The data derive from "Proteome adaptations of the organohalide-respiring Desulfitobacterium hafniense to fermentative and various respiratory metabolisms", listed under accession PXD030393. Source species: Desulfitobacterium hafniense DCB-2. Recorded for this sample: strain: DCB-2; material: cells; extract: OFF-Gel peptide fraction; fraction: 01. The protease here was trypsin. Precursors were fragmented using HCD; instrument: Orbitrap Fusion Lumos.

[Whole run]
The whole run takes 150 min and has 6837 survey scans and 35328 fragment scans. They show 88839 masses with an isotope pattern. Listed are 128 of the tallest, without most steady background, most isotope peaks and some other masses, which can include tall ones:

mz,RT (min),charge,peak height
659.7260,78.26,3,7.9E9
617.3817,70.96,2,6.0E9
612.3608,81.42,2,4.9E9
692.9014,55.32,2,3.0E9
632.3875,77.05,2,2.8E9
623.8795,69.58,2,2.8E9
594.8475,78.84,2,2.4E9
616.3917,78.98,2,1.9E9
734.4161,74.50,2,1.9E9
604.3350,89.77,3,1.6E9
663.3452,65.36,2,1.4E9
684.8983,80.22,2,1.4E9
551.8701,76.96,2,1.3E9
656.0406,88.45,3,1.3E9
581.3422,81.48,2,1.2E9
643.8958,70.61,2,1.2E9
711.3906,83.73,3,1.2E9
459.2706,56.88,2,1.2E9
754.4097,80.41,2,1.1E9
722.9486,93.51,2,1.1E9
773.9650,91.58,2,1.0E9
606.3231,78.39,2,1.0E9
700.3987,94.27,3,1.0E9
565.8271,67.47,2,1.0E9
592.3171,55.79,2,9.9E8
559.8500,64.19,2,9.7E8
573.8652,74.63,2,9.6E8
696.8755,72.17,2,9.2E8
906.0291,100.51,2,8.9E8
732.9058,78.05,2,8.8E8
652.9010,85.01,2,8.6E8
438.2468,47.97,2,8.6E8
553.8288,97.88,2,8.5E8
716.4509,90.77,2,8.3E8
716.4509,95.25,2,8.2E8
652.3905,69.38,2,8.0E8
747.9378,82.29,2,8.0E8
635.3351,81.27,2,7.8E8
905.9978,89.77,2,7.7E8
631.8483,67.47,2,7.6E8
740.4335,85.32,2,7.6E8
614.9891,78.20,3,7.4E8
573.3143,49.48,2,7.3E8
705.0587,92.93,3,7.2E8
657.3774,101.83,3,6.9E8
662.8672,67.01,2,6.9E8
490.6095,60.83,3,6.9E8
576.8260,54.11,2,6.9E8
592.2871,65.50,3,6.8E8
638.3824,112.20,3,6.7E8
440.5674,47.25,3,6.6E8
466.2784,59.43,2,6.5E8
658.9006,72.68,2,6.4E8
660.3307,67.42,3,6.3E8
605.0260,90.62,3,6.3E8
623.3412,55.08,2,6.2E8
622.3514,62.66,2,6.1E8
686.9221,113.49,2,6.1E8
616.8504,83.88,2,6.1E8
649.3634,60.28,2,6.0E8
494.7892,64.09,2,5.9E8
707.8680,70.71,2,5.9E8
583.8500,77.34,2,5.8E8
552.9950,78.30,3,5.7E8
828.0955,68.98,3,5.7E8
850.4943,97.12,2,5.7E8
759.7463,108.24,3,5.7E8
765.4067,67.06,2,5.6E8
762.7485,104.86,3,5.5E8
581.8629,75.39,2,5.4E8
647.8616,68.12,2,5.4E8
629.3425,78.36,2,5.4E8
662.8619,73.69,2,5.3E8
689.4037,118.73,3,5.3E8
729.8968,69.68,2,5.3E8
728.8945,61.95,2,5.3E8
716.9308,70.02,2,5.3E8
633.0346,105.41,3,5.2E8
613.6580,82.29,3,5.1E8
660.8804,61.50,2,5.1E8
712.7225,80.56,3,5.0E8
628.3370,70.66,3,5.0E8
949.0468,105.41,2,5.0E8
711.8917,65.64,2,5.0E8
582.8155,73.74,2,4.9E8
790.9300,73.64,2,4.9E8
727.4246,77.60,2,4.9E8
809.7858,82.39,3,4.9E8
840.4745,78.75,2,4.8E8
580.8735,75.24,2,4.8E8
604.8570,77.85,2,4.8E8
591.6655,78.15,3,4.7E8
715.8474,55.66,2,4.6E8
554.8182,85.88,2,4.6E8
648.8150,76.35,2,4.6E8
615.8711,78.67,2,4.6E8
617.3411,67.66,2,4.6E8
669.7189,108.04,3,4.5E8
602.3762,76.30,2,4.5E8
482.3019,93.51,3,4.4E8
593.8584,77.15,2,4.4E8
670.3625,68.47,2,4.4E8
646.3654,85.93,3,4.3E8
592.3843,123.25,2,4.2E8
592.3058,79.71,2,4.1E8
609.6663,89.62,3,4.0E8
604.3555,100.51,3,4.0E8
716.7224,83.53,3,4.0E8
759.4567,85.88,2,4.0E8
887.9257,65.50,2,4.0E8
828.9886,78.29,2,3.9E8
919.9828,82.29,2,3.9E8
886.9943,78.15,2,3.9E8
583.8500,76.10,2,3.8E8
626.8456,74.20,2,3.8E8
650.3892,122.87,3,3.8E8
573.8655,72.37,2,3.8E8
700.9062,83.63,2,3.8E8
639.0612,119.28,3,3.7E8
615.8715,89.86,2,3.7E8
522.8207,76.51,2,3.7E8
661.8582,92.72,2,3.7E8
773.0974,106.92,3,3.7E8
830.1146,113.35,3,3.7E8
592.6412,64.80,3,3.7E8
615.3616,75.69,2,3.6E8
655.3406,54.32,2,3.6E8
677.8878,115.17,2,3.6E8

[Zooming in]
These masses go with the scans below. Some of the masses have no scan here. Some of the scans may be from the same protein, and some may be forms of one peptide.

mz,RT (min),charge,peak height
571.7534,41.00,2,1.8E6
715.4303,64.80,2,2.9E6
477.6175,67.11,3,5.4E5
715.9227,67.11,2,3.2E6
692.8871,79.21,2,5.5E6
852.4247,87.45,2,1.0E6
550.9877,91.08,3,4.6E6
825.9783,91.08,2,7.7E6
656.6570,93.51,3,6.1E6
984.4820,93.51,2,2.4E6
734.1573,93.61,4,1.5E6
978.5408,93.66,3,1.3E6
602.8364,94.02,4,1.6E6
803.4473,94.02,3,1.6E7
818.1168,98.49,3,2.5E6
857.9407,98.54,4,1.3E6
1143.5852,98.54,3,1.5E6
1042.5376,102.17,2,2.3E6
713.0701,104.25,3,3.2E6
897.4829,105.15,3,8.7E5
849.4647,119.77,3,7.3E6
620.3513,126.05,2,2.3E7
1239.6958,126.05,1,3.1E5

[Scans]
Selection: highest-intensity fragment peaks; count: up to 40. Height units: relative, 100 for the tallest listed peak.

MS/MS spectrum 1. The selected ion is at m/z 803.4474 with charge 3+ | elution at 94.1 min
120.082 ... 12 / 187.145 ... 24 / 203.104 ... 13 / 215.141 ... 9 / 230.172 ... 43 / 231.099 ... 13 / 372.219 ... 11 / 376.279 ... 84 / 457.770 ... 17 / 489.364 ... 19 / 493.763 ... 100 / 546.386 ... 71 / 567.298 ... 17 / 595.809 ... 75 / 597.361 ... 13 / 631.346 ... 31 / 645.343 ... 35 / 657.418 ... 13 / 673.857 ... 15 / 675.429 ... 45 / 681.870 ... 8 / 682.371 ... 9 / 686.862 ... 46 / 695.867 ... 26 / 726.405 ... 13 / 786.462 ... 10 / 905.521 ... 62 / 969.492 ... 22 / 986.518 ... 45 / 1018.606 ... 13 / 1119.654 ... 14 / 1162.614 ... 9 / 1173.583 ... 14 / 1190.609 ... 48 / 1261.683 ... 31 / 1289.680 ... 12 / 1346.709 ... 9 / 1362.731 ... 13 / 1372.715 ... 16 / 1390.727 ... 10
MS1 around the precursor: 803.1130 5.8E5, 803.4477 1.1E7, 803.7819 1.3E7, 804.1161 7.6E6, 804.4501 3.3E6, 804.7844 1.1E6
Rank 1: [+229.1629]-DRIEQDFGVTITEEGIK[+229.1629]
Chance of being right: 0.99
Protein: 2-hydroxyglutaryl-CoA dehydratase D-component (Dhaf_3912, B8FSD9)
Identified fragments: 376.28 (y1); 489.36 (y2); 546.39 (y3); 675.43 (y4); 905.52 (y6); 1018.61 (y7); 1119.65 (y8); 372.22 (b4++); 986.52 (b6); 493.76 (b6++); 567.30 (b7++); 1190.61 (b8); 595.81 (b8++); 1289.68 (b9); 645.34 (b9++); 1390.73 (b10); 695.87 (b10++); 657.42 (y4-H2O); 786.46 (y5-H2O); 597.36 (b3-NH3); 726.41 (b4-NH3); 969.49 (b6-NH3); 1173.58 (b8-NH3); 1372.72 (b10-H2O); 686.86 (b10-H2O++); 1162.61 (a8); 1261.68 (a9); 1362.73 (a10); 187.15 (internal-TI-CO); 203.10 (internal-TE-CO); 215.14 (internal-TI); 231.10 (internal-TE); 120.08 (immonium F); 230.17 (cleaved tag)

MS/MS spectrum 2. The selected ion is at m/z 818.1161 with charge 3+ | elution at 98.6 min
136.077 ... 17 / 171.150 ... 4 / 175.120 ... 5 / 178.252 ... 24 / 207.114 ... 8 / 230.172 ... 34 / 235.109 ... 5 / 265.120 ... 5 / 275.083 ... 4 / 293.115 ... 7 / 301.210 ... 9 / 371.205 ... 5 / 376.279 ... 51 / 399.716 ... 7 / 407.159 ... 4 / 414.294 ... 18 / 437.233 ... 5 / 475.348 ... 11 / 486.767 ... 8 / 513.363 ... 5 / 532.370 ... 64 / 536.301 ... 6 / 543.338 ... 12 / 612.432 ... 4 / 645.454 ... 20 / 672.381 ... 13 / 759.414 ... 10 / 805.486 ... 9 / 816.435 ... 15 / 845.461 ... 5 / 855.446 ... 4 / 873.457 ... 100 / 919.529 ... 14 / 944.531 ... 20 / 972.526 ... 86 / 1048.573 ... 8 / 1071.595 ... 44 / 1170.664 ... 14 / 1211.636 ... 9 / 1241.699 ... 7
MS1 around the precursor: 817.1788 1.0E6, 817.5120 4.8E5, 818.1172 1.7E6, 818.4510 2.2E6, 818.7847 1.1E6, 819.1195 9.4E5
Rank 1: [+229.1629]-AIEESGGVVVAYENC[+57.0215]IGVK[+229.1629]
Chance of being right: 0.99
Protein: 2-hydroxyglutaryl-CoA dehydratase D-component (Dhaf_3912, B8FSD9)
Identified fragments: 376.28 (y1); 475.35 (y2); 532.37 (y3); 645.45 (y4); 805.49 (y5); 919.53 (y6); 1048.57 (y7); 1211.64 (y8); 301.21 (b1); 414.29 (b2); 543.34 (b3); 672.38 (b4); 759.41 (b5); 816.44 (b6); 873.46 (b7); 972.53 (b8); 1071.60 (b9); 1170.66 (b10); 1241.70 (b11); 855.45 (b7-H2O); 845.46 (a7); 944.53 (a8); 207.11 (internal-AY-CO); 235.11 (internal-AY); 265.12 (internal-YE-CO); 275.08 (internal-NC[+57.0215]); 293.12 (internal-YE); 407.16 (internal-YEN); 136.08 (immonium Y); 230.17 (cleaved tag)

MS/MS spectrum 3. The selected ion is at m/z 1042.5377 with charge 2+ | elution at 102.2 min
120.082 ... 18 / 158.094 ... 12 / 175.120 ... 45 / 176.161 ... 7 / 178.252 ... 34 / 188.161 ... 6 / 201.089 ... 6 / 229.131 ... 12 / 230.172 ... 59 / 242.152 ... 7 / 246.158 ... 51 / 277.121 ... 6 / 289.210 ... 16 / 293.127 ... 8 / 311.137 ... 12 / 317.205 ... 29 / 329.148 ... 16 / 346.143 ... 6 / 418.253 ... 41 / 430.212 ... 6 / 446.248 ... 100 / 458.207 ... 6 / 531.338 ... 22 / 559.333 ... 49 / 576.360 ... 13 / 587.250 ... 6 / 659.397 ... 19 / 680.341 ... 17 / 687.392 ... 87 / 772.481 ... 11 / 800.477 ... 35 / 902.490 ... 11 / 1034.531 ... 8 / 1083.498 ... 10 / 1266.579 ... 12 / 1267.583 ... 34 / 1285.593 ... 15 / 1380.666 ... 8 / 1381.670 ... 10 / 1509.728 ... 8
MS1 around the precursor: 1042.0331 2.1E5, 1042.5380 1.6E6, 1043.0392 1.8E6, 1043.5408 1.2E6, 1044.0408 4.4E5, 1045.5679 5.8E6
Rank 1: [+229.1629]-SEIQLP[+15.9949]SQFESFAEAR
Chance of being right: 0.55
Protein: 2-hydroxyglutaryl-CoA dehydratase D-component (Dhaf_3912, B8FSD9), if the peptide is right
Identified fragments: 175.12 (y1); 246.16 (y2); 680.34 (y6); 317.21 (b1); 446.25 (b2); 559.33 (b3); 687.39 (b4); 800.48 (b5); 158.09 (y1-NH3); 229.13 (y2-NH3); 1266.58 (y11-H2O); 289.21 (a1); 418.25 (a2); 531.34 (a3); 659.40 (a4); 772.48 (a5); 201.09 (internal-P[+15.9949]S); 242.15 (internal-IQ); 277.12 (internal-FE); 311.14 (internal-P[+15.9949]SQ-H2O); 329.15 (internal-P[+15.9949]SQ); 120.08 (immonium F); 230.17 (cleaved tag)

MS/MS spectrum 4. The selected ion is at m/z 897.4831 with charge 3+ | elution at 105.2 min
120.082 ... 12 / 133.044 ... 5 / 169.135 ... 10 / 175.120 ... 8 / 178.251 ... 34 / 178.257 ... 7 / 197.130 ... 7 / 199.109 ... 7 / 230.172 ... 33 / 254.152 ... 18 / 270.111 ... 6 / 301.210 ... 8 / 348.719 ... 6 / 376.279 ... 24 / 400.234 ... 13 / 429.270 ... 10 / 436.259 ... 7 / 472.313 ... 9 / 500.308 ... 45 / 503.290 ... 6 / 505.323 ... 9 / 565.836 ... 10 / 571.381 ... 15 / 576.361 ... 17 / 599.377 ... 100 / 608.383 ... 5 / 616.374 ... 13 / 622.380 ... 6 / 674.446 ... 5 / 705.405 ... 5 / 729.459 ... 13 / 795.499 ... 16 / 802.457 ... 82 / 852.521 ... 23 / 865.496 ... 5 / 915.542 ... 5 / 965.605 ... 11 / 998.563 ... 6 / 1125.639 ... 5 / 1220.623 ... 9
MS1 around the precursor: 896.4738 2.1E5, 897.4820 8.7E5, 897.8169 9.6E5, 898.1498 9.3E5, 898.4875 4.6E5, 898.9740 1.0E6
Rank 1: [+229.1629]-AAGAVPVGLC[+57.0215]AFSDETIPEAEK[+229.1629]
Chance of being right: 0.99
Protein: 2-hydroxyglutaryl-CoA dehydratase D-component (Dhaf_3912, B8FSD9)
Identified fragments: 376.28 (y1); 505.32 (y2); 576.36 (y3); 705.41 (y4); 802.46 (y5); 915.54 (y6); 301.21 (b1); 429.27 (b3); 500.31 (b4); 599.38 (b5); 795.50 (b7); 852.52 (b8); 965.61 (b9); 1125.64 (b10); 472.31 (a4); 571.38 (a5); 169.14 (internal-VP-CO); 197.13 (internal-VP); 254.15 (internal-PVG); 120.08 (immonium F); 133.04 (immonium C(cam)); 230.17 (cleaved tag)

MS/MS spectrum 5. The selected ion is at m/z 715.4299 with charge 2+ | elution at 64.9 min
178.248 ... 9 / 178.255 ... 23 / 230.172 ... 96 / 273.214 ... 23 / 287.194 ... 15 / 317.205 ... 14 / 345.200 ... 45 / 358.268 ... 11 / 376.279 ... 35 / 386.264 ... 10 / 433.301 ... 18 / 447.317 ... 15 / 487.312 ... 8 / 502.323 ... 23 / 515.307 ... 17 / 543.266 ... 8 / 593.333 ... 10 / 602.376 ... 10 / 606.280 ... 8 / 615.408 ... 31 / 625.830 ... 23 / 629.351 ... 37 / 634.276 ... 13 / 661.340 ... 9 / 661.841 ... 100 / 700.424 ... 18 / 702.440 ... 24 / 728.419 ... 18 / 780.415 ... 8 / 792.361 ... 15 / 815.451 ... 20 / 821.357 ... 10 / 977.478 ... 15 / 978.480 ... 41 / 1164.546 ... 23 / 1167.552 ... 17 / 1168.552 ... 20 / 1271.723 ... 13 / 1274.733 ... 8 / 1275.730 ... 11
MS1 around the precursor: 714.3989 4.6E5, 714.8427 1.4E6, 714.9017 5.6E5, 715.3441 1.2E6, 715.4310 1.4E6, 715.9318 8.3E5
Rank 1: [+229.1629]-GVENVSPAAK[+229.1629]
Chance of being right: 0.99
Protein: 2-hydroxyglutaryl-CoA dehydratase D-component (Dhaf_3912, B8FSD9)
Identified fragments: 376.28 (y1); 447.32 (y2); 615.41 (y4); 702.44 (y5); 287.19 (b1); 386.26 (b2); 515.31 (b3); 629.35 (b4); 728.42 (b5); 815.45 (b6); 358.27 (a2); 487.31 (a3); 700.42 (a5); 230.17 (cleaved tag)

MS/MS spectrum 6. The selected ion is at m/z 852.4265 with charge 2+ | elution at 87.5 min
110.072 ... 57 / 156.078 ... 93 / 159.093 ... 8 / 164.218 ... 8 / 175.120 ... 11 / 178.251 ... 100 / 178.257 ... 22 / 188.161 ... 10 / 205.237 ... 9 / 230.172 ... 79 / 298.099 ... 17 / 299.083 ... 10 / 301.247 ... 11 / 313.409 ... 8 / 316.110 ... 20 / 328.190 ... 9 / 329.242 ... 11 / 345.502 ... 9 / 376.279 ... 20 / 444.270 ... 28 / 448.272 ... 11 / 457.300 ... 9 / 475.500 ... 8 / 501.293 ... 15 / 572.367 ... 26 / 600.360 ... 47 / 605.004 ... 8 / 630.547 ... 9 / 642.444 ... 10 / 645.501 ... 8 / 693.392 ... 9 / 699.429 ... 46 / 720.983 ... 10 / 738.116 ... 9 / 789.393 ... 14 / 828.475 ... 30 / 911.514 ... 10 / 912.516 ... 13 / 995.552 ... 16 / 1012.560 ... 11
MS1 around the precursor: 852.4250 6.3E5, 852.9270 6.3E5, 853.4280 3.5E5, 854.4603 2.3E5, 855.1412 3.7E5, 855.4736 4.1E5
Rank 1: [+229.1629]-VDGVVEM[+15.9949]TLQAC[+57.0215]H
Chance of being right: 0.99
Protein: 2-hydroxyglutaryl-CoA dehydratase D-component (Dhaf_3912, B8FSD9)
Identified fragments: 156.08 (y1); 316.11 (y2); 329.24 (b1); 444.27 (b2); 501.29 (b3); 600.36 (b4); 699.43 (b5); 828.48 (b6); 298.10 (y2-H2O); 911.51 (b7-CH4SO); 1012.56 (b8-CH4SO); 301.25 (a1); 572.37 (a4); 328.19 (internal-VVE); 110.07 (immonium H); 230.17 (cleaved tag)

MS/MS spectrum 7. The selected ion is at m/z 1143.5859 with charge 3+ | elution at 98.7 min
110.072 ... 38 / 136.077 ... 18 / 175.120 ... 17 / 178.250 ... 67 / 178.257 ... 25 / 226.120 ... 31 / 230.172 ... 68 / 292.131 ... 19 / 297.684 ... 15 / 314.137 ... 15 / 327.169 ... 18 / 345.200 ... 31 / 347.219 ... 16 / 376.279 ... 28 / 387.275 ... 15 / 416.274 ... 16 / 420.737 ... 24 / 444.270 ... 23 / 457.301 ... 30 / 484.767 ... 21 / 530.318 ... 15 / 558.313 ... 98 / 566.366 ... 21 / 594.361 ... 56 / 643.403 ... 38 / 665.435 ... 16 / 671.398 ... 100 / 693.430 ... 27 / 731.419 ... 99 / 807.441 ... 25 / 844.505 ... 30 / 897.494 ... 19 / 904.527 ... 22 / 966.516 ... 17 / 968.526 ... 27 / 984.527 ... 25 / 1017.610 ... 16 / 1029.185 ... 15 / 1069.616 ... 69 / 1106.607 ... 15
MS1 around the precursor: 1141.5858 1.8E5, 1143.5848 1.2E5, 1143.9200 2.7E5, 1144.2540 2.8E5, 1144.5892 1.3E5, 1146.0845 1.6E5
Rank 1: [+229.1629]-NLHVM[+15.9949]QLPQTQQDEASQELWYQEVLR
Chance of being right: 0.90
Protein: 2-hydroxyglutaryl-CoA dehydratase D-component (Dhaf_3912, B8FSD9)
Identified fragments: 175.12 (y1); 387.28 (y3); 807.44 (y6); 1106.61 (y8); 1029.19 (y25+++); 457.30 (b2); 594.36 (b3); 297.68 (b3++); 693.43 (b4); 347.22 (b4++); 420.74 (b5++); 968.53 (b6); 484.77 (b6++); 904.53 (b6-CH4SO); 1017.61 (b7-CH4SO); 566.37 (a3); 665.44 (a4); 327.17 (internal-PQT); 110.07 (immonium H); 136.08 (immonium Y); 230.17 (cleaved tag)

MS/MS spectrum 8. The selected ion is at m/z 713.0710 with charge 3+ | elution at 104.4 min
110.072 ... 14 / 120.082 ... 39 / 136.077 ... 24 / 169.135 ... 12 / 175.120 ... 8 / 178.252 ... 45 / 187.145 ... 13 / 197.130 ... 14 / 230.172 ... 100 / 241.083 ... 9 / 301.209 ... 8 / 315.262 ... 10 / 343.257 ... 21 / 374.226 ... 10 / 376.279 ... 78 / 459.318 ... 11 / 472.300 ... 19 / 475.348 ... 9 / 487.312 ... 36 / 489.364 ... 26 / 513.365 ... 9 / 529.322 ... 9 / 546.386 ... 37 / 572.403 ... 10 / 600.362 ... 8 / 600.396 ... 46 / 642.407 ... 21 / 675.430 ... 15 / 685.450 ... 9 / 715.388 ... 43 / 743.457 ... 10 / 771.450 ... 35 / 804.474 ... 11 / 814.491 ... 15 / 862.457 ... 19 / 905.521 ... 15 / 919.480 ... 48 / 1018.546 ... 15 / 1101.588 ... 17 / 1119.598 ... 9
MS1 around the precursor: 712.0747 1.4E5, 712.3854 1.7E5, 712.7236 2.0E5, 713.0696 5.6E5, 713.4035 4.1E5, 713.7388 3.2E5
Against scan 1, this peptide measures about 271.13 Da lighter. The peaks in common include scan 1's y1, y2, y3, y4 and y6. Moved by the same mass: that scan's b6 to 715.39 (b4 here), b8 to 919.48 (b6 here), b9 to 1018.55 (b7 here), b10 to 1119.60 (b8 here).
Rank 1: [+229.1629]-IEQDFGVTITEEGIK[+229.1629]
Chance of being right: 0.99
Protein: 2-hydroxyglutaryl-CoA dehydratase D-component (Dhaf_3912, B8FSD9)
Identified fragments: 376.28 (y1); 489.36 (y2); 546.39 (y3); 675.43 (y4); 804.47 (y5); 905.52 (y6); 343.26 (b1); 472.30 (b2); 600.36 (b3); 715.39 (b4); 862.46 (b5); 919.48 (b6); 1018.55 (b7); 1119.60 (b8); 1101.59 (b8-H2O); 315.26 (a1); 120.08 (immonium F); 230.17 (cleaved tag)

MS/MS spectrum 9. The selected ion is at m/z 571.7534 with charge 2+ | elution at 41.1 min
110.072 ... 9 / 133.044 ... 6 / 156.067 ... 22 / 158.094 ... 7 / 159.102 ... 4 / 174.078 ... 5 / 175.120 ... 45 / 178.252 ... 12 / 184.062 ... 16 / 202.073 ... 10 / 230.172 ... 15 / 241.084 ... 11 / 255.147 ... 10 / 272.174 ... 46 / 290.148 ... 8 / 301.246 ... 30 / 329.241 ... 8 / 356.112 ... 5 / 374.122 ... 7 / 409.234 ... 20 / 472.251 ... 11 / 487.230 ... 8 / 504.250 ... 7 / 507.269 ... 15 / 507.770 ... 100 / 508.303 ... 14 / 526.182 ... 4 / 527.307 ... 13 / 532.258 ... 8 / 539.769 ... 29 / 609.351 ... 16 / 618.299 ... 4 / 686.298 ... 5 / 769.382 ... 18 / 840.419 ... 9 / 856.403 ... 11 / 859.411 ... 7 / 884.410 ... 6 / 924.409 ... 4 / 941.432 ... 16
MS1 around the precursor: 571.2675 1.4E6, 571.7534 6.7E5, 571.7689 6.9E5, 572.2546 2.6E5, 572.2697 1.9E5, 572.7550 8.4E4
Rank 1: no confident match

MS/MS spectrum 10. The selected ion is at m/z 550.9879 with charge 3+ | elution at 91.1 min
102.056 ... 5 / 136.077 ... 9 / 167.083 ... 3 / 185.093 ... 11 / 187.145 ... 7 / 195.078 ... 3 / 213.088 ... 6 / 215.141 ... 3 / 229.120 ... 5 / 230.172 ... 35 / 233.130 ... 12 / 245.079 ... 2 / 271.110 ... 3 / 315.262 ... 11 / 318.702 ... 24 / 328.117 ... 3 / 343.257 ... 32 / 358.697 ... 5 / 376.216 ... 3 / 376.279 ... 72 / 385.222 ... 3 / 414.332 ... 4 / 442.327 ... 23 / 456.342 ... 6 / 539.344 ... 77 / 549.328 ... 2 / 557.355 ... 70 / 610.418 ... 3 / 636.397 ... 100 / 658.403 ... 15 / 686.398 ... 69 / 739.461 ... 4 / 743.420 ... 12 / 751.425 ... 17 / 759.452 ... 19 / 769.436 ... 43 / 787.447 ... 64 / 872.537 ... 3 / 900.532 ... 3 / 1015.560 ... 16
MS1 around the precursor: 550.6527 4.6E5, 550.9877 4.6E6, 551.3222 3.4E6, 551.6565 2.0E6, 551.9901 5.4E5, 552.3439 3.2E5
Rank 1: [+229.1629]-LVDETIDPYK[+229.1629]
Chance of being right: 0.99
Protein: 2-hydroxyglutaryl-CoA dehydratase D-component (Dhaf_3912, B8FSD9)
Identified fragments: 376.28 (y1); 539.34 (y2); 636.40 (y3); 318.70 (y3++); 751.43 (y4); 376.22 (y4++); 343.26 (b1); 442.33 (b2); 557.36 (b3); 686.40 (b4); 787.45 (b5); 900.53 (b6); 1015.56 (b7); 769.44 (b5-H2O); 315.26 (a1); 414.33 (a2); 658.40 (a4); 759.45 (a5); 872.54 (a6); 185.09 (internal-DP-CO); 187.15 (internal-TI-CO); 213.09 (internal-DP); 215.14 (internal-TI); 229.12 (internal-ID); 245.08 (internal-DE); 102.06 (immonium E); 136.08 (immonium Y); 230.17 (cleaved tag)

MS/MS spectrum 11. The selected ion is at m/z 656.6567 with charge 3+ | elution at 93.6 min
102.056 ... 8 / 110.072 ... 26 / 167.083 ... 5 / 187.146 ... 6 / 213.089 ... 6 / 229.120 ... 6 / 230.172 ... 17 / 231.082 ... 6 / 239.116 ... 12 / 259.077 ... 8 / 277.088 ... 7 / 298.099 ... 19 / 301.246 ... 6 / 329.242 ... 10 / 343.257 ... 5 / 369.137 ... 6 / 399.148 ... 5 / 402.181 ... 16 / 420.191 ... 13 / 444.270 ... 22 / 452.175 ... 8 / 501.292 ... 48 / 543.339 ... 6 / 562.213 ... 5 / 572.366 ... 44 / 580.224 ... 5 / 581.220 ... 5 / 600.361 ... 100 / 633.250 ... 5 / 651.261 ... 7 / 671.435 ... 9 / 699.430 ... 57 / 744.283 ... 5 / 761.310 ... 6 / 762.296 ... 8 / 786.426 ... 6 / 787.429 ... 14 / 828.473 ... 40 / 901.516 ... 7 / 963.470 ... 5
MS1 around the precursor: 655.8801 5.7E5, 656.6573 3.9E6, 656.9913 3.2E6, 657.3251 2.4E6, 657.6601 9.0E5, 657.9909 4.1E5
Compared with scan 6, the neutral mass is about 264.11 Da heavier. Shared peaks include scan 6's b1, b2, b3, b4, b5 and b6. Moved by the same mass: that scan's y1 to 420.19 (y3 here), y2 to 580.22 (y4 here).
Rank 1: [+229.1629]-VDGVVEM[+15.9949]TLQAC[+57.0215]HTY
Chance of being right: 0.99
Protein: 2-hydroxyglutaryl-CoA dehydratase D-component (Dhaf_3912, B8FSD9)
Identified fragments: 420.19 (y3); 580.22 (y4); 651.26 (y5); 329.24 (b1); 444.27 (b2); 501.29 (b3); 600.36 (b4); 699.43 (b5); 828.47 (b6); 402.18 (y3-H2O); 562.21 (y4-H2O); 633.25 (y5-H2O); 761.31 (y6-H2O); 762.30 (y6-NH3); 301.25 (a1); 572.37 (a4); 671.44 (a5); 229.12 (internal-VE); 239.12 (internal-HT); 259.08 (internal-EM[+15.9949]-H2O); 277.09 (internal-EM[+15.9949]); 298.10 (internal-C[+57.0215]H); 369.14 (internal-AC[+57.0215]H); 399.15 (internal-C[+57.0215]HT); 102.06 (immonium E); 110.07 (immonium H); 230.17 (cleaved tag)

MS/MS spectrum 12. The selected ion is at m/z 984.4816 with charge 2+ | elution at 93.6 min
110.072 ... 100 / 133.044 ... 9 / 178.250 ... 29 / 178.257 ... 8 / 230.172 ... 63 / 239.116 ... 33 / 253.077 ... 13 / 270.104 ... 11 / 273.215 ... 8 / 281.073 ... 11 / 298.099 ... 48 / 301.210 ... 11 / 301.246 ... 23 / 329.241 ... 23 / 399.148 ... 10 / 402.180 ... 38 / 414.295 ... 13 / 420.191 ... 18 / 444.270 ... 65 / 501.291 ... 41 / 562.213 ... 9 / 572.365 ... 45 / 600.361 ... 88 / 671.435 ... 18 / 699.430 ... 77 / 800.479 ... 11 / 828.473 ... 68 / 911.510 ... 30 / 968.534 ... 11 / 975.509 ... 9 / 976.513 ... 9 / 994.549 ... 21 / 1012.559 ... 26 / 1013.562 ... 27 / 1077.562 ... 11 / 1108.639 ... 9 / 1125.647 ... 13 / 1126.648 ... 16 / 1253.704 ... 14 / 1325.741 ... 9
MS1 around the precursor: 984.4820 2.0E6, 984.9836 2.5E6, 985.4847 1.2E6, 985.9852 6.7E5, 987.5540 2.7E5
Same neutral mass as scan 11, at another charge and at about the same time. The peaks in common include scan 11's b1, b2, b3, b4, b5, b6 and y3.
Rank 1: [+229.1629]-VDGVVEM[+15.9949]TLQAC[+57.0215]HTY
Chance of being right: 0.99
Protein: 2-hydroxyglutaryl-CoA dehydratase D-component (Dhaf_3912, B8FSD9)
Identified fragments: 420.19 (y3); 329.24 (b1); 444.27 (b2); 501.29 (b3); 600.36 (b4); 699.43 (b5); 828.47 (b6); 975.51 (b7); 402.18 (y3-H2O); 562.21 (y4-H2O); 911.51 (b7-CH4SO); 1012.56 (b8-CH4SO); 1125.65 (b9-CH4SO); 1253.70 (b10-CH4SO); 301.25 (a1); 572.37 (a4); 671.44 (a5); 800.48 (a6); 239.12 (internal-HT); 270.10 (internal-C[+57.0215]H-CO); 298.10 (internal-C[+57.0215]H); 399.15 (internal-C[+57.0215]HT); 110.07 (immonium H); 133.04 (immonium C(cam)); 230.17 (cleaved tag); 976.51 (b7 13C); 1013.56 (b8-CH4SO 13C); 1126.65 (b9-CH4SO 13C)

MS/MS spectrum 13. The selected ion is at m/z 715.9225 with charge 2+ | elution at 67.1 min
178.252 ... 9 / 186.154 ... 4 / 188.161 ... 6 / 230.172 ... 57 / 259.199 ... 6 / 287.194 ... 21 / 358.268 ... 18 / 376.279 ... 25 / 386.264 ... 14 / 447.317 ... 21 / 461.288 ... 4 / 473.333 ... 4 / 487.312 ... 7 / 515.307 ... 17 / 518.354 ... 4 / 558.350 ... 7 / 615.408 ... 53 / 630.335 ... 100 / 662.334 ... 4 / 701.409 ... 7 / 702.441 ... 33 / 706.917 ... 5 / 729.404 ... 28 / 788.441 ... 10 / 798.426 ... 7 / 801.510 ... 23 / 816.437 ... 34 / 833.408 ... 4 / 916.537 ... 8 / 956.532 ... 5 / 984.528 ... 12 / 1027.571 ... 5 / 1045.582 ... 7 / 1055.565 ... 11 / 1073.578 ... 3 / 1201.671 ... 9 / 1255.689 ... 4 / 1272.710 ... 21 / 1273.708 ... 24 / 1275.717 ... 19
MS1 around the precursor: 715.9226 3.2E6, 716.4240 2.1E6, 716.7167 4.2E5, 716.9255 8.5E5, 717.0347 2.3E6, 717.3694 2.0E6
Compared with scan 5, this peptide measures about 0.99 Da heavier. Shared peaks include scan 5's b1, b2, b3, y1, y2, y4 and y5. Moved by the same mass: that scan's b4 to 630.34, b5 to 729.40, b6 to 816.44.
Rank 1: [+229.1629]-GVEN[+0.9840]VSPAAK[+229.1629]
Chance of being right: 0.99
Protein: 2-hydroxyglutaryl-CoA dehydratase D-component (Dhaf_3912, B8FSD9)
Identified fragments: 376.28 (y1); 447.32 (y2); 518.35 (y3); 615.41 (y4); 702.44 (y5); 801.51 (y6); 916.54 (y7); 1045.58 (y8); 287.19 (b1); 386.26 (b2); 515.31 (b3); 630.34 (b4); 729.40 (b5); 816.44 (b6); 984.53 (b8); 1055.57 (b9); 1027.57 (y8-H2O); 798.43 (b6-H2O); 259.20 (a1); 358.27 (a2); 487.31 (a3); 701.41 (a5); 788.44 (a6); 956.53 (a8); 706.92 (parent-H2O++); 230.17 (cleaved tag)

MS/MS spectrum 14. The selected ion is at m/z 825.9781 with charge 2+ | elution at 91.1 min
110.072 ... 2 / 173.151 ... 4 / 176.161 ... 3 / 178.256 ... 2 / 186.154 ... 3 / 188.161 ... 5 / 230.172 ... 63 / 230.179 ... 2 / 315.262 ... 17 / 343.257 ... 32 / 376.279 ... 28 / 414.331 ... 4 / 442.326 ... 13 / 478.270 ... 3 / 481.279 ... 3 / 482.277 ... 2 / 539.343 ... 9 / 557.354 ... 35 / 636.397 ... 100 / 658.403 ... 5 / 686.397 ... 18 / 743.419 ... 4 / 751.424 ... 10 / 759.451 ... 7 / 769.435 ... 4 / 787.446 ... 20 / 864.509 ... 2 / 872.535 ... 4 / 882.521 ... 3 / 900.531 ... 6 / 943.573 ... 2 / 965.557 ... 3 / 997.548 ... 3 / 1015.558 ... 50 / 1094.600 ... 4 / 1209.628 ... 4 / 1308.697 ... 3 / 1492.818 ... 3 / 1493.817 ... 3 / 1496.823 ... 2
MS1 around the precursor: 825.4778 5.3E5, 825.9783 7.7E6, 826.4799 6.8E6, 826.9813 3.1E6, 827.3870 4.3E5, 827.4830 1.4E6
The same neutral mass as scan 10, in a different charge state and at about the same time. Recurring here: that scan's b4, b5, b6, b7, y1, y2, y3 and y4.
Rank 1: [+229.1629]-LVDETIDPYK[+229.1629]
Chance of being right: 0.99
Protein: 2-hydroxyglutaryl-CoA dehydratase D-component (Dhaf_3912, B8FSD9)
Identified fragments: 376.28 (y1); 539.34 (y2); 636.40 (y3); 751.42 (y4); 864.51 (y5); 965.56 (y6); 1094.60 (y7); 1209.63 (y8); 1308.70 (y9); 343.26 (b1); 442.33 (b2); 557.35 (b3); 686.40 (b4); 787.45 (b5); 900.53 (b6); 1015.56 (b7); 769.44 (b5-H2O); 882.52 (b6-H2O); 997.55 (b7-H2O); 315.26 (a1); 414.33 (a2); 658.40 (a4); 759.45 (a5); 872.54 (a6); 230.17 (cleaved tag)

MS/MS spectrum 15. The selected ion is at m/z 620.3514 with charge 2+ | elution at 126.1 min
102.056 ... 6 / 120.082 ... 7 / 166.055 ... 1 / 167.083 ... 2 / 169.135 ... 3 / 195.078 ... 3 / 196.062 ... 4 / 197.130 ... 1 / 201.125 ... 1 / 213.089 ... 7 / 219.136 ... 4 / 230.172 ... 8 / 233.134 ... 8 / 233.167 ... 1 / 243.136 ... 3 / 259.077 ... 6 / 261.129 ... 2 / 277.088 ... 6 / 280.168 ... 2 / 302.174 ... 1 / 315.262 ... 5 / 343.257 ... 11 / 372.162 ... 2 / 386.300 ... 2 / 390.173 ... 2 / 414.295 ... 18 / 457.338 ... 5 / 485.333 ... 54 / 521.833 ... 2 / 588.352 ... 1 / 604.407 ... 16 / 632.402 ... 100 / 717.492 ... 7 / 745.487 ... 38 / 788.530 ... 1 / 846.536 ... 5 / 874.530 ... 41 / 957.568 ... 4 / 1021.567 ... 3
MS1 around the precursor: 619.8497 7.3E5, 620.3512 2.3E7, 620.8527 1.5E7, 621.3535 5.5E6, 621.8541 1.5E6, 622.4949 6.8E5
Rank 1: [+229.1629]-LAAFIEM[+15.9949]LS
Chance of being right: 0.99
Protein: 2-hydroxyglutaryl-CoA dehydratase D-component (Dhaf_3912, B8FSD9)
Identified fragments: 219.14 (y2); 343.26 (b1); 414.30 (b2); 485.33 (b3); 632.40 (b4); 745.49 (b5); 874.53 (b6); 1021.57 (b7); 201.13 (y2-H2O); 302.17 (y3-CH4SO); 957.57 (b7-CH4SO); 315.26 (a1); 386.30 (a2); 457.34 (a3); 604.41 (a4); 717.49 (a5); 846.54 (a6); 588.35 (parent-CH4SO++); 233.13 (internal-M[+15.9949]L-CO); 243.14 (internal-IE); 259.08 (internal-EM[+15.9949]-H2O); 261.13 (internal-M[+15.9949]L); 277.09 (internal-EM[+15.9949]); 372.16 (internal-IEM[+15.9949]-H2O); 390.17 (internal-IEM[+15.9949]); 102.06 (immonium E); 120.08 (immonium F); 230.17 (cleaved tag)

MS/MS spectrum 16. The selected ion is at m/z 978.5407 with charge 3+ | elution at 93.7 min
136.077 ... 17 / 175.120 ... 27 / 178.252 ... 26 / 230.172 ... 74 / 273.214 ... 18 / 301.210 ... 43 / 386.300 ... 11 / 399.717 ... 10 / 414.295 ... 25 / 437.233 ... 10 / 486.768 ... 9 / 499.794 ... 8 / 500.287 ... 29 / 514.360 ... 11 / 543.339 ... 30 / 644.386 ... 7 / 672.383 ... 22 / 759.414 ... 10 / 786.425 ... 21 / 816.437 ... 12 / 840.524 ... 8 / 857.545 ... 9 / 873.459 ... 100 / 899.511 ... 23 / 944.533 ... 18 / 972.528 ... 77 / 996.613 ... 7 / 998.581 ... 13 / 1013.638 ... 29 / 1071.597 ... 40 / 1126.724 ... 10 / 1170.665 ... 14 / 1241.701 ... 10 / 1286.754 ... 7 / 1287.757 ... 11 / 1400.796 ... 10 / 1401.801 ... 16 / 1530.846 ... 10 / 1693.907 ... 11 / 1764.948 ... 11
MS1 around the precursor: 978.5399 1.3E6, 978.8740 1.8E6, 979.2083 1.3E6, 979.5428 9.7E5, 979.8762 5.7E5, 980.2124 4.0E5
Compared with scan 2, the neutral mass is about 481.27 Da heavier. Recurring here: that scan's b4, b5, b6, b7, b8, b9, b10 and b11. Shifted by that mass: scan 2's y1 to 857.55 (y5 here), y3 to 1013.64 (y7 here), y4 to 1126.72 (y8 here), y5 to 1286.75 (y9 here), y6 to 1400.80 (y10 here).
Rank 1: [+229.1629]-AIEESGGVVVAYENC[+57.0215]IGVK[+229.1629]PVER
Chance of being right: 0.99
Protein: 2-hydroxyglutaryl-CoA dehydratase D-component (Dhaf_3912, B8FSD9)
Identified fragments: 175.12 (y1); 500.29 (y4); 857.55 (y5); 1013.64 (y7); 1126.72 (y8); 1286.75 (y9); 1400.80 (y10); 301.21 (b1); 414.30 (b2); 543.34 (b3); 672.38 (b4); 759.41 (b5); 816.44 (b6); 873.46 (b7); 972.53 (b8); 1071.60 (b9); 1170.67 (b10); 1241.70 (b11); 840.52 (y5-NH3); 996.61 (y7-NH3); 273.21 (a1); 386.30 (a2); 644.39 (a4); 944.53 (a8); 514.36 (internal-GVK[+229.1629]); 136.08 (immonium Y); 230.17 (cleaved tag); 1287.76 (y9 13C); 1401.80 (y10 13C)

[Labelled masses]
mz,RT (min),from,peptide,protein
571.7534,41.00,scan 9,unknown,-
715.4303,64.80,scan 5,[+229.1629]-GVENVSPAAK[+229.1629],2-hydroxyglutaryl-CoA dehydratase D-component (B8FSD9)
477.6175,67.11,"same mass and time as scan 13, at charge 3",[+229.1629]-GVEN[+0.9840]VSPAAK[+229.1629],2-hydroxyglutaryl-CoA dehydratase D-component (B8FSD9)
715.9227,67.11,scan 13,[+229.1629]-GVEN[+0.9840]VSPAAK[+229.1629],2-hydroxyglutaryl-CoA dehydratase D-component (B8FSD9)
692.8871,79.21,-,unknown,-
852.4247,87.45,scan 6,[+229.1629]-VDGVVEM[+15.9949]TLQAC[+57.0215]H,2-hydroxyglutaryl-CoA dehydratase D-component (B8FSD9)
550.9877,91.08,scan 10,[+229.1629]-LVDETIDPYK[+229.1629],2-hydroxyglutaryl-CoA dehydratase D-component (B8FSD9)
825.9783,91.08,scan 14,[+229.1629]-LVDETIDPYK[+229.1629],2-hydroxyglutaryl-CoA dehydratase D-component (B8FSD9)
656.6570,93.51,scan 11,[+229.1629]-VDGVVEM[+15.9949]TLQAC[+57.0215]HTY,2-hydroxyglutaryl-CoA dehydratase D-component (B8FSD9)
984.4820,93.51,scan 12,[+229.1629]-VDGVVEM[+15.9949]TLQAC[+57.0215]HTY,2-hydroxyglutaryl-CoA dehydratase D-component (B8FSD9)
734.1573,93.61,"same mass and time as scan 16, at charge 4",[+229.1629]-AIEESGGVVVAYENC[+57.0215]IGVK[+229.1629]PVER,2-hydroxyglutaryl-CoA dehydratase D-component (B8FSD9)
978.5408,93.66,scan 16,[+229.1629]-AIEESGGVVVAYENC[+57.0215]IGVK[+229.1629]PVER,2-hydroxyglutaryl-CoA dehydratase D-component (B8FSD9)
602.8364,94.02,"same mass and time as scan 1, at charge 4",[+229.1629]-DRIEQDFGVTITEEGIK[+229.1629],2-hydroxyglutaryl-CoA dehydratase D-component (B8FSD9)
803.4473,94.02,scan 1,[+229.1629]-DRIEQDFGVTITEEGIK[+229.1629],2-hydroxyglutaryl-CoA dehydratase D-component (B8FSD9)
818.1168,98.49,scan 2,[+229.1629]-AIEESGGVVVAYENC[+57.0215]IGVK[+229.1629],2-hydroxyglutaryl-CoA dehydratase D-component (B8FSD9)
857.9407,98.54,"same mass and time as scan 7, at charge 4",[+229.1629]-NLHVM[+15.9949]QLPQTQQDEASQELWYQEVLR,2-hydroxyglutaryl-CoA dehydratase D-component (B8FSD9)
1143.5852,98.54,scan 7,[+229.1629]-NLHVM[+15.9949]QLPQTQQDEASQELWYQEVLR,2-hydroxyglutaryl-CoA dehydratase D-component (B8FSD9)
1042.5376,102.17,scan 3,[+229.1629]-SEIQLP[+15.9949]SQFESFAEAR (uncertain),"2-hydroxyglutaryl-CoA dehydratase D-component (B8FSD9), if the peptide is right"
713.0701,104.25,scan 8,[+229.1629]-IEQDFGVTITEEGIK[+229.1629],2-hydroxyglutaryl-CoA dehydratase D-component (B8FSD9)
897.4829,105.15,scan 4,[+229.1629]-AAGAVPVGLC[+57.0215]AFSDETIPEAEK[+229.1629],2-hydroxyglutaryl-CoA dehydratase D-component (B8FSD9)
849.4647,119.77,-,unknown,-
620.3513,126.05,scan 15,[+229.1629]-LAAFIEM[+15.9949]LS,2-hydroxyglutaryl-CoA dehydratase D-component (B8FSD9)
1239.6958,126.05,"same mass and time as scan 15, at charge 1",[+229.1629]-LAAFIEM[+15.9949]LS,2-hydroxyglutaryl-CoA dehydratase D-component (B8FSD9)

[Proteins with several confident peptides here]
- Scans 1, 2, 4, 5, 6, 7, 8, 10, 11, 12, 13, 14, 15 and 16: 11 peptides of 2-hydroxyglutaryl-CoA dehydratase D-component (Dhaf_3912, B8FSD9). These scans cover residues 49-70, 122-147, 150-166, 232-241, 260-292, 325-339 and 376-384 of its 384 residues. Scan 3 may belong here too.